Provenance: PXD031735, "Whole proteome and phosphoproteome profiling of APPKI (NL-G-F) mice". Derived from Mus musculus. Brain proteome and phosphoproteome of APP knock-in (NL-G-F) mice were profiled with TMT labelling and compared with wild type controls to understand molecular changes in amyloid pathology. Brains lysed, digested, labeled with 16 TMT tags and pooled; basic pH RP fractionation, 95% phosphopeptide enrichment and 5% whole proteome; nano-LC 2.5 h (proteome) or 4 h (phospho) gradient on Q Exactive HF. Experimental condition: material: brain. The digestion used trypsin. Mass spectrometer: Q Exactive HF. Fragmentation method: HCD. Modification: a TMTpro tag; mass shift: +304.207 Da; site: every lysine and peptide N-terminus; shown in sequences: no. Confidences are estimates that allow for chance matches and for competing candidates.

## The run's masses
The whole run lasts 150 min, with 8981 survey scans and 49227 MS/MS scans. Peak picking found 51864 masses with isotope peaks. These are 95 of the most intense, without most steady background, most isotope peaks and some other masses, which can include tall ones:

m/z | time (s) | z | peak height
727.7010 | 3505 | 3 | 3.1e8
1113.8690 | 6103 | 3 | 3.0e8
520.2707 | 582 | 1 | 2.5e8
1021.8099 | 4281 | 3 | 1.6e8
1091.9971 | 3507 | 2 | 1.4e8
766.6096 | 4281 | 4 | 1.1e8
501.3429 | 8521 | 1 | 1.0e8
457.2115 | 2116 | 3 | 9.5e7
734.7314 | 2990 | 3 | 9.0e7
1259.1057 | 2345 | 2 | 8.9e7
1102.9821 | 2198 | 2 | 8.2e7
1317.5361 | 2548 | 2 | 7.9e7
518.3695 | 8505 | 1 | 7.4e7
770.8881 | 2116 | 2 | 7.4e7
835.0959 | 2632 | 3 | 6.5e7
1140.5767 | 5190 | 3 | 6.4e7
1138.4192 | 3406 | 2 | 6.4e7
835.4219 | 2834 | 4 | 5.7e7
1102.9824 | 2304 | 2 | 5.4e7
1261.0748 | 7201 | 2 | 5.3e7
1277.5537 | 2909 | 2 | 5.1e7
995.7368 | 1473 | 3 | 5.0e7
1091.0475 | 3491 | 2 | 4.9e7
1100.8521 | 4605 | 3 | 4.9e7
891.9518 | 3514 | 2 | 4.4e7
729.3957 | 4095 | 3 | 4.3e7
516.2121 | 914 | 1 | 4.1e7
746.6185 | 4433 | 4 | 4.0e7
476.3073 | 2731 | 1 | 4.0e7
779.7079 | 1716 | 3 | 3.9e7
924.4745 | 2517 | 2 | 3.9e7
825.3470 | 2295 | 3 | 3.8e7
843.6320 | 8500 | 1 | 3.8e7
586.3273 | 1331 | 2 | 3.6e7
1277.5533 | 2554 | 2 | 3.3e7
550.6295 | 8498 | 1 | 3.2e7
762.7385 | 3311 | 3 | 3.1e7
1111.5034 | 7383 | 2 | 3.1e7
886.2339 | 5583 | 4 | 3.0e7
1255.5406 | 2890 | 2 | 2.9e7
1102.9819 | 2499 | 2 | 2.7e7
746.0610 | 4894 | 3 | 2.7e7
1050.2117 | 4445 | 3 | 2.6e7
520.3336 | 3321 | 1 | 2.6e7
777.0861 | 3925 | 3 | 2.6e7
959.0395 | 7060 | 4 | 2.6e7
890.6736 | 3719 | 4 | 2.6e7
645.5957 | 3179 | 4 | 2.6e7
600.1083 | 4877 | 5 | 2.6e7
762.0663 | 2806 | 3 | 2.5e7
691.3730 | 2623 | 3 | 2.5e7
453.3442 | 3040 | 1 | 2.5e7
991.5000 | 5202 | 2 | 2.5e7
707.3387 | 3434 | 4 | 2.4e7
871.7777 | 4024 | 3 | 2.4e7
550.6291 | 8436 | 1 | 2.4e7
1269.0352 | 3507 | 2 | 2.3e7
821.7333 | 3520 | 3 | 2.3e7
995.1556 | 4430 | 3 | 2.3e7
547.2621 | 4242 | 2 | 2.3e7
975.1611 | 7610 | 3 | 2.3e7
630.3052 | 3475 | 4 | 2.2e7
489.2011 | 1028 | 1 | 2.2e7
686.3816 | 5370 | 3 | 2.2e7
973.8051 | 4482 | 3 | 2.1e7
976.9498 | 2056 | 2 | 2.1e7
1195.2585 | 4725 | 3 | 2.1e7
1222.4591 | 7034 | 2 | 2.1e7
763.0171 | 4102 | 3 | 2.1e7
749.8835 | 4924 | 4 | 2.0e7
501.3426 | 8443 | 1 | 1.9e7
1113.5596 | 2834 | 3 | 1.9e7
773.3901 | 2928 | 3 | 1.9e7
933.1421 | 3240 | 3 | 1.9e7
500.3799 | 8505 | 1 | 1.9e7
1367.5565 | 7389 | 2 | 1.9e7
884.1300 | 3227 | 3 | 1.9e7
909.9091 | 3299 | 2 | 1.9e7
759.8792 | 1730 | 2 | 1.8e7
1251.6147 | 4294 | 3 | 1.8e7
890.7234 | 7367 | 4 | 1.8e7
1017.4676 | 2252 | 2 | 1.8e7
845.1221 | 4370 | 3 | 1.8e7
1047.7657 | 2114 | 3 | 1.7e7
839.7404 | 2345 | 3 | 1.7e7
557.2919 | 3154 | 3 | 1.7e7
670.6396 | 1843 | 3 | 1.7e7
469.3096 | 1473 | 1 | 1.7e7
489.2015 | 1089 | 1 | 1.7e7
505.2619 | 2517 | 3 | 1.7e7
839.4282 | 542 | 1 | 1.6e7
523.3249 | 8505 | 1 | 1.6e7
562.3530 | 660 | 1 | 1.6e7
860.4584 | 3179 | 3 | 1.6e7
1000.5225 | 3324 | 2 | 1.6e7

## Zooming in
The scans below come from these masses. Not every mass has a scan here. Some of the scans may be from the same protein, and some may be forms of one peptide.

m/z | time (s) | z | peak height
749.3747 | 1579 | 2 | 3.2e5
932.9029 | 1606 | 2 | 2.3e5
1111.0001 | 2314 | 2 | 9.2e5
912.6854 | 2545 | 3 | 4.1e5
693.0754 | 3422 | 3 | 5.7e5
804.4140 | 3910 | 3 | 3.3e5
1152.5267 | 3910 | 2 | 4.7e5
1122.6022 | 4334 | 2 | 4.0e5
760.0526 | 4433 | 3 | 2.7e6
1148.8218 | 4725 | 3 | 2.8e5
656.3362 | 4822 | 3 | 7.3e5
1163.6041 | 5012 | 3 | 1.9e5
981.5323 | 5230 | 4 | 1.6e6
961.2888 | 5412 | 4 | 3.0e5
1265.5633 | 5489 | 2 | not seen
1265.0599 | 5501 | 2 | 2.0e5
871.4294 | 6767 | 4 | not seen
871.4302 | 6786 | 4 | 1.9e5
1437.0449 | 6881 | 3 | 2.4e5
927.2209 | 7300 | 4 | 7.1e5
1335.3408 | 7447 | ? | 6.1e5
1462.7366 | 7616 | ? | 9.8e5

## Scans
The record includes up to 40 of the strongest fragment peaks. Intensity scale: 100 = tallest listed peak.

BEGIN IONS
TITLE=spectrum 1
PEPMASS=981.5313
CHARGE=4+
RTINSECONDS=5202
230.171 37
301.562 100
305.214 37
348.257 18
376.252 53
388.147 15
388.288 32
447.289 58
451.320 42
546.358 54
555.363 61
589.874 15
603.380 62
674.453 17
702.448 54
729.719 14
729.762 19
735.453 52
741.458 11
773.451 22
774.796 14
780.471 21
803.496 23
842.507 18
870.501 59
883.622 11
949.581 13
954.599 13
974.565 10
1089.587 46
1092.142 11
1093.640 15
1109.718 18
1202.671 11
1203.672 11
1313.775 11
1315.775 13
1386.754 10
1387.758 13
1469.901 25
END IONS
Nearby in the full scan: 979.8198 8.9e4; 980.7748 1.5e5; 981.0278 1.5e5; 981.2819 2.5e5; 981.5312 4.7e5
Proposed peptide: AAVGVTGNDITT(+79.97)PPNKEPPPS(+79.97)PEKK isolated at M+2 0.80 or AAVGVTGNDIT(+79.97)TPPNKEPPPS(+79.97)PEKK isolated at M+2 0.15
Interpreted peaks for the first candidate: 305.21 [intact tag], 348.26 [a1], 376.25 [b1], 388.15 [int(TGND)], 447.29 [b2], 451.32 [y1], 546.36 [b3], 555.36 [y4++], 589.87 [y5-H3PO4++], 603.38 [b4], 674.45 [a5], 702.45 [b5], 735.45 [y8-H3PO4++], 741.46 [int(PPNK)], 773.45 [int(PNKE)], 803.50 [b6], 842.51 [b7-H2O], 870.50 [int(PPNKE)], 883.62 [y2], 974.57 [b8], 1089.59 [b9], 1109.72 [y4], 1202.67 [b10], 1203.67 [b10 iso1], 1386.75 [b12-H3PO4], 1387.76 [b12-H3PO4 iso1], 1469.90 [y8-H3PO4]

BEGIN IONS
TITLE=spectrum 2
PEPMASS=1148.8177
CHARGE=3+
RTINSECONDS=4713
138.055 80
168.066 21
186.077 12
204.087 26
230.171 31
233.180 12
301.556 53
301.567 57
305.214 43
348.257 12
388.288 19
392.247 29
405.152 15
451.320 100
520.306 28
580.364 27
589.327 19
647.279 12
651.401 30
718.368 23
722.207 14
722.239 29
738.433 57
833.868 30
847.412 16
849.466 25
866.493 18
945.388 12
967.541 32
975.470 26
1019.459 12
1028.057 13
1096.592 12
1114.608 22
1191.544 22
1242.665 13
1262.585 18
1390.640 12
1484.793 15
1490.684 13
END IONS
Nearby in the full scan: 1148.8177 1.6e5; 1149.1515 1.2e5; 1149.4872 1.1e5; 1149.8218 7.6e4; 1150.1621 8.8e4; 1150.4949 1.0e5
Proposed peptide: SQS(+79.97)EEQSEAS(+79.97)S(+79.97)EHLEQFTQSAEK 0.90
Interpreted peaks: 305.21 [intact tag], 392.25 [b1], 451.32 [y1], 520.31 [b2], 580.36 [y2], 589.33 [b3-H3PO4], 651.40 [y3], 718.37 [b4-H3PO4], 738.43 [y4], 847.41 [b5-H3PO4], 849.47 [y5-NH3], 866.49 [y5], 945.39 [b5], 967.54 [y6], 975.47 [b6-H3PO4], 1096.59 [y7-H2O], 1114.61 [y7], 1191.54 [b8-H3PO4], 1242.67 [y8], 1262.59 [b9-H3PO4], 1484.79 [y10]

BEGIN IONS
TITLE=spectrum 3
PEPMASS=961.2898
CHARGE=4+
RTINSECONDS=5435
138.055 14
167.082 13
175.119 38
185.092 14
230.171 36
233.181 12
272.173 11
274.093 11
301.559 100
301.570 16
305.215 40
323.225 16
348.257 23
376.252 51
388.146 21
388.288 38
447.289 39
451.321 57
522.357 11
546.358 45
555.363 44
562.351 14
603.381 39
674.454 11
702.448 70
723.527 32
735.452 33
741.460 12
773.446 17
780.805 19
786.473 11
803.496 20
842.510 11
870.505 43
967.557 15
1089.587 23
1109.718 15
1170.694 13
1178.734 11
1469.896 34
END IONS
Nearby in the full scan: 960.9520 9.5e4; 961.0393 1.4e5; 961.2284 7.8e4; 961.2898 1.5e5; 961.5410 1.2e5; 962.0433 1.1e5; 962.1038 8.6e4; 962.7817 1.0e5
Proposed peptide: AAVGVTGNDITTPPNKEPPPS(+79.97)PEKK isolated at M+1 0.90
Interpreted peaks: 305.22 [intact tag], 348.26 [a1], 376.25 [b1], 388.15 [int(TGND)], 447.29 [b2], 451.32 [y1], 546.36 [b3], 555.36 [y4++], 562.35 [int(KE)], 603.38 [b4], 674.45 [a5], 702.45 [b5], 735.45 [y8-H3PO4++], 741.46 [int(PPNK)], 773.45 [int(PNKE)], 803.50 [b6], 842.51 [b7-H2O], 870.51 [int(PPNKE)], 967.56 [int(PPNKEP)], 1089.59 [b9], 1109.72 [y4], 1178.73 [y5-H3PO4], 1469.90 [y8-H3PO4]

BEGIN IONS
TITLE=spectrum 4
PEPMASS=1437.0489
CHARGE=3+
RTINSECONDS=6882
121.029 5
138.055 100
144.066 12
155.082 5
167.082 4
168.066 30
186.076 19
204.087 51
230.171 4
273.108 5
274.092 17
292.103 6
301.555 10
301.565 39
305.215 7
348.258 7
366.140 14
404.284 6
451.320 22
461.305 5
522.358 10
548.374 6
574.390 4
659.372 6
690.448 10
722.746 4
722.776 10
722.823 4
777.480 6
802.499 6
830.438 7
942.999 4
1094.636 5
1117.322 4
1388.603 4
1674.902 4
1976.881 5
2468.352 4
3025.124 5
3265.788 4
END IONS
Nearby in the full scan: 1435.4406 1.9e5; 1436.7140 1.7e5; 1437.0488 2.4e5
Proposed peptide: VGIVEPSSATSGDSDDAAPSSSSILSST(+79.97)PPSASTSPAAK isolated at M+2 0.15 or VGIVEPSSATSGDSDDAAPSSSSILSS(+79.97)TPPSASTSPAAK isolated at M+2 0.05 or VGIVEPSSATSGDSDDAAPSSSSILS(+79.97)STPPSASTSPAAK isolated at M+2 0.05
Interpreted peaks for the first candidate: 305.22 [intact tag], 404.28 [b1], 451.32 [y1], 461.31 [b2], 522.36 [y2], 574.39 [b3], 659.37 [y11++], 690.45 [y4], 777.48 [y5], 802.50 [b5]

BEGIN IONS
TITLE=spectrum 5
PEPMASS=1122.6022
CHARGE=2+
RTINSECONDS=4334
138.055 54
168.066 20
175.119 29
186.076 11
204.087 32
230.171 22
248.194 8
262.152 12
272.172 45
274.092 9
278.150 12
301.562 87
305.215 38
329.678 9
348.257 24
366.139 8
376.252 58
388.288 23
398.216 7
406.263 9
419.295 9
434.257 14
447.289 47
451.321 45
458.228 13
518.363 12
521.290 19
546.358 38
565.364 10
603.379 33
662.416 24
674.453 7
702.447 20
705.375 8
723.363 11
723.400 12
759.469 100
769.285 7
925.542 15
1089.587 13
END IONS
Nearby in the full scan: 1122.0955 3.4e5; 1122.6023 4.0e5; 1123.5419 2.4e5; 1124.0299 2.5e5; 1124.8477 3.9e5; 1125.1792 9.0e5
Proposed peptide: AAVGVTGNDITT(+79.97)PPNK isolated at M+1 0.80 or AAVGVTGNDIT(+79.97)TPPNK isolated at M+1 0.20
Interpreted peaks for the first candidate: 305.22 [intact tag], 348.26 [a1], 376.25 [b1], 419.30 [a2], 447.29 [b2], 451.32 [y1], 518.36 [a3], 546.36 [b3], 565.36 [y2], 603.38 [b4], 662.42 [y3], 674.45 [a5], 702.45 [b5], 759.47 [y4], 1089.59 [b9]

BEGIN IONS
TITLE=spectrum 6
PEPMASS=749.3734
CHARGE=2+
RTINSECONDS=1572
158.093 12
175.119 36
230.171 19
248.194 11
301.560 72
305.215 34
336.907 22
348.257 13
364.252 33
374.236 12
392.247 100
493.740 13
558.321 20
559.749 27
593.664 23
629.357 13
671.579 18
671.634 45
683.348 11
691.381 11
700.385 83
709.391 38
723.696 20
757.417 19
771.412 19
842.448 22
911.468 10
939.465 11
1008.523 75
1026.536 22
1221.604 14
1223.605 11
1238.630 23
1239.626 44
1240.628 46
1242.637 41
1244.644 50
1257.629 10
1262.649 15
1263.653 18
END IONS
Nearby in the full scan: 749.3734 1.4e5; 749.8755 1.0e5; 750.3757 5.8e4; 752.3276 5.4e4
Proposed peptide: SPS(+79.97)AAGPSGGGLR 0.95
Interpreted peaks: 158.09 [y1-NH3], 175.12 [y1], 305.22 [intact tag], 364.25 [a1], 392.25 [b1], 558.32 [b3-H3PO4], 629.36 [b4-H3PO4], 683.35 [y8-NH3], 757.42 [b6-H3PO4], 771.41 [y9], 842.45 [y10], 911.47 [y11-H3PO4], 1008.52 [y12-H3PO4]

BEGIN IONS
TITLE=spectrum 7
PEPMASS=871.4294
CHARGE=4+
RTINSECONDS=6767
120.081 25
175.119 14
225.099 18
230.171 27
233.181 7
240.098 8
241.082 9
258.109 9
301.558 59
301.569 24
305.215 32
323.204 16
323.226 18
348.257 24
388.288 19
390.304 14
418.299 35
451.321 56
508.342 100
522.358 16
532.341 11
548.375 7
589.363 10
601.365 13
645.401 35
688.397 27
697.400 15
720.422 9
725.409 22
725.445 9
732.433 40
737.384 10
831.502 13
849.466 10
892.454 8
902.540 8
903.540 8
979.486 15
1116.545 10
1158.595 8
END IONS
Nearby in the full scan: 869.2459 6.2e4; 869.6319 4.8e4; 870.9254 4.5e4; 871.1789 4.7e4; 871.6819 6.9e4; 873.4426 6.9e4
Proposed peptide: INS(+79.97)SGKES(+79.97)PGSSEFFQEAVSHGK isolated at M+1 0.55 or INSS(+79.97)GKES(+79.97)PGSSEFFQEAVSHGK isolated at M+1 0.10 or INS(+79.97)SGKESPGSS(+79.97)EFFQEAVSHGK isolated at M+1 0.10 or INS(+79.97)SGKESPGS(+79.97)SEFFQEAVSHGK isolated at M+1 0.10
Interpreted peaks for the first candidate: 120.08 [immonium F], 225.10 [int(SH)], 240.10 [int(QE-H2O)], 258.11 [int(QE)], 305.22 [intact tag], 323.20 [y3++], 390.30 [a1], 418.30 [b1], 451.32 [y1], 508.34 [y2], 532.34 [b2], 589.36 [b6-H3PO4++], 601.37 [b3-H3PO4], 645.40 [y3], 688.40 [b4-H3PO4], 732.43 [y4], 737.38 [b8-H3PO4++], 831.50 [y5], 902.54 [y6], 903.54 [y6 iso1]

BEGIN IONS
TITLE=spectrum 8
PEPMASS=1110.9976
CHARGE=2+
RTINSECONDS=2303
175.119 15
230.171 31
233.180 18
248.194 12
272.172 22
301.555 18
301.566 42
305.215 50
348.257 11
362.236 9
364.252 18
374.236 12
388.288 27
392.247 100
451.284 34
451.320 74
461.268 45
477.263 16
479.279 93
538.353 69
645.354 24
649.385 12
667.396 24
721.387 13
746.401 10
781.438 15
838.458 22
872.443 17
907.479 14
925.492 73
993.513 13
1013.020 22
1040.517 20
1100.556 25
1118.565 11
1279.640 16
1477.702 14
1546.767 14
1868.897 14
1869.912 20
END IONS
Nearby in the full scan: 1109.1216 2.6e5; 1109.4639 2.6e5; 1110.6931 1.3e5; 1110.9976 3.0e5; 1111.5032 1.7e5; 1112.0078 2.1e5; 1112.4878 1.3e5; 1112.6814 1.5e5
Proposed peptide: SSPS(+79.97)TGS(+79.97)LDSGNESK 0.60 or SSPST(+79.97)GS(+79.97)LDSGNESK 0.20 or SSPS(+79.97)TGSLDS(+79.97)GNESK 0.05 or SS(+79.97)PSTGS(+79.97)LDSGNESK 0.05
Interpreted peaks for the first candidate: 305.22 [intact tag], 364.25 [a1], 392.25 [b1], 451.28 [a2], 451.32 [y1], 461.27 [b2-H2O], 479.28 [b2], 538.35 [y2], 645.35 [b4-H3PO4], 649.39 [y3-H2O], 667.40 [y3], 746.40 [b5-H3PO4], 781.44 [y4], 838.46 [y5], 907.48 [y6-H2O], 925.49 [y6], 1040.52 [y7], 1279.64 [y10-H3PO4]

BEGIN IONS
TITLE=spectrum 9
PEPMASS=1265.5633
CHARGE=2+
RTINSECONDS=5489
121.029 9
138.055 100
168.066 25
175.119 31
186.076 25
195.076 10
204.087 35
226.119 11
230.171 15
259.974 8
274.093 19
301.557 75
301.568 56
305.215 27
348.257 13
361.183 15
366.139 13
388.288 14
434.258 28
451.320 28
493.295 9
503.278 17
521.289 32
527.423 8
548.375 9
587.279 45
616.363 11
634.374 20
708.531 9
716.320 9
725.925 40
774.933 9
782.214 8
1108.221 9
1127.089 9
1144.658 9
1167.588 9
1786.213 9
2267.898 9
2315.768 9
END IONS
Proposed peptide: ESLPS(+79.97)TVS(+79.97)ANSLYEPEGER isolated at M+1 0.20 or ESLPS(+79.97)TVSANS(+79.97)LYEPEGER isolated at M+1 0.20 or ESLPST(+79.97)VSANS(+79.97)LYEPEGER isolated at M+1 0.10 or ESLPS(+79.97)T(+79.97)VSANSLYEPEGER isolated at M+1 0.10
Interpreted peaks for the first candidate: 175.12 [y1], 305.22 [intact tag], 361.18 [y3], 434.26 [b1], 493.30 [a2], 503.28 [b2-H2O], 521.29 [b2], 587.28 [y5], 616.36 [b3-H2O], 634.37 [b3], 716.32 [y6]

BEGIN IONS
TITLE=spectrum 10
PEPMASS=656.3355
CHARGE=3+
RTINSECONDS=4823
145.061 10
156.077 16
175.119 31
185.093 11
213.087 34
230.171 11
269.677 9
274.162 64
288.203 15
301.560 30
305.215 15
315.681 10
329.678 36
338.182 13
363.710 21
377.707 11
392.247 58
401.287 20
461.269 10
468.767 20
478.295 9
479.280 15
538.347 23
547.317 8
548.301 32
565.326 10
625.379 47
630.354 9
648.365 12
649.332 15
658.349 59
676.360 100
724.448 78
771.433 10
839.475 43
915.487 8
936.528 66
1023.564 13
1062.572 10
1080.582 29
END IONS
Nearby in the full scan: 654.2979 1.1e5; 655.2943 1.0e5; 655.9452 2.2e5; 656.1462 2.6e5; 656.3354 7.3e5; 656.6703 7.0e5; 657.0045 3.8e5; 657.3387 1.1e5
Proposed peptide: SSS(+79.97)QLGSPDVSHLIR 0.98
Interpreted peaks: 145.06 [int(GS)], 175.12 [y1], 185.09 [int(SP)], 213.09 [int(PD)], 269.68 [y4++], 288.20 [y2], 305.22 [intact tag], 338.18 [int(SHL)], 392.25 [b1], 401.29 [y3], 461.27 [b2-H2O], 468.77 [y8++], 479.28 [b2], 538.35 [y4], 548.30 [b3-H3PO4], 625.38 [y5], 649.33 [int(PDVSHL)], 676.36 [b4-H3PO4], 724.45 [y6], 839.48 [y7], 936.53 [y8], 1023.56 [y9], 1062.57 [y10-H2O], 1080.58 [y10]

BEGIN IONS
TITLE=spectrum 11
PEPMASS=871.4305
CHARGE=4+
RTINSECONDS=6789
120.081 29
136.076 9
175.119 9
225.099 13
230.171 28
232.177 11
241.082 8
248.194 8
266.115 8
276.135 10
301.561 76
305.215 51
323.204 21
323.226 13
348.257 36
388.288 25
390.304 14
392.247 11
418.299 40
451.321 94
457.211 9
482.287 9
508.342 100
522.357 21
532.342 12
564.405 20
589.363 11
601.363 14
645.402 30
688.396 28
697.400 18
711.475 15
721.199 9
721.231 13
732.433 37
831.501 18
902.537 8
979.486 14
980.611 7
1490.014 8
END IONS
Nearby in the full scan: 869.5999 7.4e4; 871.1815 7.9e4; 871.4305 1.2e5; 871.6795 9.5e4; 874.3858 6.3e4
Proposed peptide: INS(+79.97)SGKESPGSS(+79.97)EFFQEAVSHGK isolated at M+1 0.30 or INS(+79.97)SGKESPGS(+79.97)SEFFQEAVSHGK isolated at M+1 0.30 or INS(+79.97)SGKES(+79.97)PGSSEFFQEAVSHGK isolated at M+1 0.15 or INSSGKES(+79.97)PGSS(+79.97)EFFQEAVSHGK isolated at M+1 0.05
Interpreted peaks for the first candidate: 120.08 [immonium F], 225.10 [int(SH)], 276.14 [int(FQ)], 305.22 [intact tag], 323.20 [y3++], 390.30 [a1], 418.30 [b1], 451.32 [y1], 508.34 [y2], 532.34 [b2], 589.36 [b6-H3PO4++], 601.36 [b3-H3PO4], 645.40 [y3], 688.40 [b4-H3PO4], 697.40 [b8-H3PO4++], 732.43 [y4], 831.50 [y5], 902.54 [y6]

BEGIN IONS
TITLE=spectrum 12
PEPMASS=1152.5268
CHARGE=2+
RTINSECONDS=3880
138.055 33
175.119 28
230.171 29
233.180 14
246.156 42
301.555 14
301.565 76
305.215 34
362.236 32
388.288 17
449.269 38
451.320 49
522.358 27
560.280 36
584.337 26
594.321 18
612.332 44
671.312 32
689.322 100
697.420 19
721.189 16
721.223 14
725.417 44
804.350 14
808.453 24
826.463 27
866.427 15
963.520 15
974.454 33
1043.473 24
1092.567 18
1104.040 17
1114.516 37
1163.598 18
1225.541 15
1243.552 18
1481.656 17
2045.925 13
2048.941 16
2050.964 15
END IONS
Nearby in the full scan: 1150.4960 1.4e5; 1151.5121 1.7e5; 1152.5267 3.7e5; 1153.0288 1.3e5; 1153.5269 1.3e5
Proposed peptide: GSYLTHEAS(+79.97)GLDEQGEAR 0.99
Interpreted peaks: 175.12 [y1], 246.16 [y2], 305.22 [intact tag], 362.24 [b1], 449.27 [b2], 560.28 [y5], 584.34 [a3], 594.32 [b3-H2O], 612.33 [b3], 671.31 [y6-H2O], 689.32 [y6], 697.42 [a4], 725.42 [b4], 804.35 [y7], 808.45 [b5-H2O], 826.46 [b5], 963.52 [b6], 974.45 [y9], 1043.47 [y10-H3PO4], 1092.57 [b7], 1114.52 [y11-H3PO4], 1163.60 [b8], 1243.55 [y12-H3PO4], 1481.66 [y14-H3PO4]

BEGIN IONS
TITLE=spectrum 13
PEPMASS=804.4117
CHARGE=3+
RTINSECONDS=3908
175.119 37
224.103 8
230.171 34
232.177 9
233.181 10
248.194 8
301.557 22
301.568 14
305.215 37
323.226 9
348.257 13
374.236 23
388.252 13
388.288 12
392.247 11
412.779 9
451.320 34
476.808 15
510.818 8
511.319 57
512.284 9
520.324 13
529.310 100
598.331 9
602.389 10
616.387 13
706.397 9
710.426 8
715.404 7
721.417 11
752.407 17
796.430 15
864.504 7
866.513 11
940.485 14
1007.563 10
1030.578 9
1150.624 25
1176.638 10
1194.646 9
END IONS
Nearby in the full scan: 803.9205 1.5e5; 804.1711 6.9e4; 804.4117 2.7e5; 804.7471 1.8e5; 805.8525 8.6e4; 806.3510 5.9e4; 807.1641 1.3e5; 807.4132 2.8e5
Proposed peptide: SKQS(+79.97)PISTPTS(+79.97)PGSLR 0.95
Interpreted peaks: 175.12 [y1], 305.22 [intact tag], 392.25 [b1], 412.78 [b2++], 476.81 [b3++], 511.32 [b4-H3PO4++], 512.28 [y5-NH3], 529.31 [y5], 598.33 [y6-H3PO4], 616.39 [b6-H3PO4++], 710.43 [b8-H3PO4++], 796.43 [y8-H3PO4], 1194.65 [y12-H3PO4]

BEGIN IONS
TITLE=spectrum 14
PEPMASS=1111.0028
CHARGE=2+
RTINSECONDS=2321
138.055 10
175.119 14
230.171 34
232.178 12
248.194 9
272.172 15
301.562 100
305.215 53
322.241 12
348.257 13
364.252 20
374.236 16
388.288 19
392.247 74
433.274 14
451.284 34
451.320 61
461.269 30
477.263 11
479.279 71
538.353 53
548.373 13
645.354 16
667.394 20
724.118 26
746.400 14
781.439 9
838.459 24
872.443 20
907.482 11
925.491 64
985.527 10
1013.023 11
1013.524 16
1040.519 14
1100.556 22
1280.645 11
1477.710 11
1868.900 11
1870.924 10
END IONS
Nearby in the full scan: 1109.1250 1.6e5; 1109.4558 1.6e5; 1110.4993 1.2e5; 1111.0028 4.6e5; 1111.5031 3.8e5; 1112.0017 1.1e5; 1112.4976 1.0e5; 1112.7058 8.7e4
Proposed peptide: SSPS(+79.97)TGS(+79.97)LDSGNESK 0.65 or SSPST(+79.97)GS(+79.97)LDSGNESK 0.25
Interpreted peaks for the first candidate: 305.22 [intact tag], 364.25 [a1], 392.25 [b1], 451.28 [a2], 451.32 [y1], 461.27 [b2-H2O], 479.28 [b2], 538.35 [y2], 645.35 [b4-H3PO4], 667.39 [y3], 746.40 [b5-H3PO4], 781.44 [y4], 838.46 [y5], 907.48 [y6-H2O], 925.49 [y6], 1040.52 [y7]

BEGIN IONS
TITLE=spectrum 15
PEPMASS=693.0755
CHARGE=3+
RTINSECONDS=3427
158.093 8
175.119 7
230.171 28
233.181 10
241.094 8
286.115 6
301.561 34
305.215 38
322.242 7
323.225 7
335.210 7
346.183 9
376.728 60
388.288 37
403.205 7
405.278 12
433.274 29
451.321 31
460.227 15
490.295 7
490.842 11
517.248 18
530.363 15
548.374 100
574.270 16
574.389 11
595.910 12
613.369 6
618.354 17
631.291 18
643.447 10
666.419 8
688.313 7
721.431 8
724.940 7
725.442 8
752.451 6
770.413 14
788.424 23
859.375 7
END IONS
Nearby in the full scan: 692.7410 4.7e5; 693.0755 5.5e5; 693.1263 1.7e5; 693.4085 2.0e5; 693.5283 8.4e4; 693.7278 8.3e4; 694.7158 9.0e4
Proposed peptide: QGQTS(+79.97)PIKPK isolated at M+1 0.80 or QGQT(+79.97)SPIKPK isolated at M+1 0.15
Interpreted peaks for the first candidate: 305.22 [intact tag], 405.28 [a1], 433.27 [b1], 451.32 [y1], 490.30 [b2], 490.84 [y3++], 530.36 [y2-H2O], 548.37 [y2], 595.91 [y5++], 618.35 [b3], 643.45 [int(PIK)], 788.42 [b5-H3PO4]

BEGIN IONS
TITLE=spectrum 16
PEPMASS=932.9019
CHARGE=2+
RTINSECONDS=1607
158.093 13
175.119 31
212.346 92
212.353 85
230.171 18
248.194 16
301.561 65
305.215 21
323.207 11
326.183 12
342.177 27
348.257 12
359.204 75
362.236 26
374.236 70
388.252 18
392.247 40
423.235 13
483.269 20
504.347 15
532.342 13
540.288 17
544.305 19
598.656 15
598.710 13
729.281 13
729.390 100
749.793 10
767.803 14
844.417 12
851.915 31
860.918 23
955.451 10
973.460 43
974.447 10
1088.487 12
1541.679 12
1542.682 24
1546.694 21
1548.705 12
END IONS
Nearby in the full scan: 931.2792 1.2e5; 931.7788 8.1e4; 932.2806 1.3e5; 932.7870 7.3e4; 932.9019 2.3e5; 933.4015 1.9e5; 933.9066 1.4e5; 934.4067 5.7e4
Proposed peptide: SM(+15.99)S(+79.97)ADEDLQEPSR 0.50 or S(+79.97)M(+15.99)SADEDLQEPSR 0.50
Interpreted peaks for the first candidate: 158.09 [y1-NH3], 175.12 [y1], 305.22 [intact tag], 342.18 [y3-NH3], 359.20 [y3], 392.25 [b1], 729.39 [y6], 844.42 [y7], 955.45 [y8-H2O], 973.46 [y8], 1088.49 [y9]

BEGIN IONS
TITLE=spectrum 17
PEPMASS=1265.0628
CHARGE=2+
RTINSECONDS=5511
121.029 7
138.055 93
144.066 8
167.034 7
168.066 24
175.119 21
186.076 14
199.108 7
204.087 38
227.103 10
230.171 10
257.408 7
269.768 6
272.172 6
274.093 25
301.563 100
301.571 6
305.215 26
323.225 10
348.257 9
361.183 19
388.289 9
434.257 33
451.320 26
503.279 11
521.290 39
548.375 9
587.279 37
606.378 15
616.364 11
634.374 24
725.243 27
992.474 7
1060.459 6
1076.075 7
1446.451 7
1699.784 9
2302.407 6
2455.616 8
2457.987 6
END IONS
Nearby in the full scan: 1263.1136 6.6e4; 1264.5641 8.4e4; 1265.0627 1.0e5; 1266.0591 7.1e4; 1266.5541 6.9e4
Proposed peptide: ESLPS(+79.97)TVSANS(+79.97)LYEPEGER 0.25 or ESLPS(+79.97)TVS(+79.97)ANSLYEPEGER 0.25 or ESLPST(+79.97)VSANS(+79.97)LYEPEGER 0.10 or ESLPS(+79.97)T(+79.97)VSANSLYEPEGER 0.10
Interpreted peaks for the first candidate: 175.12 [y1], 305.22 [intact tag], 361.18 [y3], 434.26 [b1], 503.28 [b2-H2O], 521.29 [b2], 587.28 [y5], 606.38 [a3], 616.36 [b3-H2O], 634.37 [b3], 992.47 [y8]

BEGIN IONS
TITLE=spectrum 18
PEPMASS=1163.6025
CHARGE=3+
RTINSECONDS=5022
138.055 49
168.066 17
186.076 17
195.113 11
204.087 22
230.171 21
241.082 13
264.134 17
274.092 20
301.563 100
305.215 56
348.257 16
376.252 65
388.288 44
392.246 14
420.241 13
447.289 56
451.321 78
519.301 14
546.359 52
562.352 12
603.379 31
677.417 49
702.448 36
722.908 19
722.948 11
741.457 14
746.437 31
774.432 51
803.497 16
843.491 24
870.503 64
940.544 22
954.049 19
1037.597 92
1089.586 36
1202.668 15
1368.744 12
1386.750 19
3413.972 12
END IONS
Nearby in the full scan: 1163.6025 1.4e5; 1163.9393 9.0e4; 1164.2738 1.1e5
Proposed peptide: AAVGVTGNDITT(+79.97)PPNKEPPPS(+79.97)PEK 0.90 or AAVGVTGNDIT(+79.97)TPPNKEPPPS(+79.97)PEK 0.10
Interpreted peaks for the first candidate: 195.11 [int(PP)], 305.22 [intact tag], 348.26 [a1], 376.25 [b1], 447.29 [b2], 451.32 [y1], 519.30 [y7-H3PO4++], 546.36 [b3], 562.35 [y2-H2O], 603.38 [b4], 677.42 [y3], 702.45 [b5], 741.46 [int(PPNK)], 746.44 [y4-H3PO4], 803.50 [b6], 843.49 [y5-H3PO4], 870.50 [int(PPNKE)], 940.54 [y6-H3PO4], 954.05 [y12-H3PO4++], 1037.60 [y7-H3PO4], 1089.59 [b9], 1202.67 [b10], 1386.75 [b12-H3PO4]

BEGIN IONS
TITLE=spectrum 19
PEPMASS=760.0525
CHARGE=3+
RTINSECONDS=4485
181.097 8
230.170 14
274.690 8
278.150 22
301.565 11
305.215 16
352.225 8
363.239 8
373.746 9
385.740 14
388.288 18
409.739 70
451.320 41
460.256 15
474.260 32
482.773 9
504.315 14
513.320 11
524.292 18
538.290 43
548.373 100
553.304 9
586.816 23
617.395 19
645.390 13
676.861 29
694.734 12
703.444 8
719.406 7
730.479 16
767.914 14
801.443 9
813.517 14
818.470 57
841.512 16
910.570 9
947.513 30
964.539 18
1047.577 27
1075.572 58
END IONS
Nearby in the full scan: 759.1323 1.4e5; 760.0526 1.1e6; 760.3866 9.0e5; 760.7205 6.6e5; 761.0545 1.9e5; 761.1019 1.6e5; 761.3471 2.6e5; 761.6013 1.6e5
Proposed peptide: RLEDEQPPT(+79.97)LS(+79.97)PK 0.99
Interpreted peaks: 274.69 [y2++], 305.22 [intact tag], 352.23 [b3++], 409.74 [b4++], 451.32 [y1], 474.26 [b5++], 538.29 [b6++], 548.37 [y2], 553.30 [y7-H3PO4++], 586.82 [b7++], 617.40 [y3-H3PO4], 676.86 [b9-H3PO4++], 703.44 [b3], 730.48 [y4-H3PO4], 801.44 [b4-NH3], 818.47 [b4], 947.51 [b5], 1047.58 [a6], 1075.57 [b6]

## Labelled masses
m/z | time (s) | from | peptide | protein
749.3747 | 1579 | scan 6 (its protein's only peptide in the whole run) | SPS(+79.97)AAGPSGGGLR | S1pr5 (rests on one peptide)
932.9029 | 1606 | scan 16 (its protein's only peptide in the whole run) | SM(+15.99)S(+79.97)ADEDLQEPSR (site uncertain) | Nelfe (rests on one peptide)
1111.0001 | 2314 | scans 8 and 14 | SSPS(+79.97)TGS(+79.97)LDSGNESK (site uncertain) | Acap2
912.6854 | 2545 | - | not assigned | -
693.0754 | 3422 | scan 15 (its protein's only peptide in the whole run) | QGQTS(+79.97)PIKPK isolated at M+1 (site uncertain) | Tanc2 (rests on one peptide)
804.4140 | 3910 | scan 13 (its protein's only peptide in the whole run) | SKQS(+79.97)PISTPTS(+79.97)PGSLR | Dcx (rests on one peptide)
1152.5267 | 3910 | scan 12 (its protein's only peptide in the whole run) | GSYLTHEAS(+79.97)GLDEQGEAR | Cadm4 (rests on one peptide)
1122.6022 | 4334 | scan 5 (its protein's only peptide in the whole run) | AAVGVTGNDITT(+79.97)PPNK isolated at M+1 (site uncertain) | Map4 (rests on one peptide)
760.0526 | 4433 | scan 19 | RLEDEQPPT(+79.97)LS(+79.97)PK | Kcnma1
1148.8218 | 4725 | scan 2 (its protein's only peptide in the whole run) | SQS(+79.97)EEQSEAS(+79.97)S(+79.97)EHLEQFTQSAEK | Fam169a (rests on one peptide)
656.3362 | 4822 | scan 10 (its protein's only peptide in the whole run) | SSS(+79.97)QLGSPDVSHLIR | Tanc2 (rests on one peptide)
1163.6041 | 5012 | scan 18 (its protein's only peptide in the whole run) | AAVGVTGNDITT(+79.97)PPNKEPPPS(+79.97)PEK (site uncertain) | Map4 (rests on one peptide)
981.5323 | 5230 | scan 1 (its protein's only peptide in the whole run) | AAVGVTGNDITT(+79.97)PPNKEPPPS(+79.97)PEKK isolated at M+2 (site uncertain) | Map4 (rests on one peptide)
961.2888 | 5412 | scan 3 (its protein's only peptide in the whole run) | AAVGVTGNDITTPPNKEPPPS(+79.97)PEKK isolated at M+1 | Map4 (rests on one peptide)
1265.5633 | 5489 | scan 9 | ESLPS(+79.97)TVS(+79.97)ANSLYEPEGER isolated at M+1 (only a guess) | Acap2, if the peptide is right
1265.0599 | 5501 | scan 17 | ESLPS(+79.97)TVSANS(+79.97)LYEPEGER (only a guess) | Acap2, if the peptide is right
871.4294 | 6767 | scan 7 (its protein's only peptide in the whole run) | INS(+79.97)SGKES(+79.97)PGSSEFFQEAVSHGK isolated at M+1 (site uncertain) | Mier1 (rests on one peptide)
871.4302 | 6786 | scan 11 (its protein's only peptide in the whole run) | INS(+79.97)SGKESPGSS(+79.97)EFFQEAVSHGK isolated at M+1 (only a guess) | Mier1, if the peptide is right (rests on one peptide)
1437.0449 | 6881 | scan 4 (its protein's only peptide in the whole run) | VGIVEPSSATSGDSDDAAPSSSSILSST(+79.97)PPSASTSPAAK isolated at M+2 (only a guess) | Pacs2, if the peptide is right (rests on one peptide)
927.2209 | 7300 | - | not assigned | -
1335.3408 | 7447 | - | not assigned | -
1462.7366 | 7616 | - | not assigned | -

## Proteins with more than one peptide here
- Scans 1, 3, 5 and 18: 3 peptides of Microtubule-associated protein 4 (Map4, P27546). These scans cover residues 647-671 of its 1125 residues.
- Scans 10 and 15: 2 peptides of Protein TANC2 (Tanc2, A2A690). These scans cover residues 1742-1756 and 1977-1986 of its 1994 residues.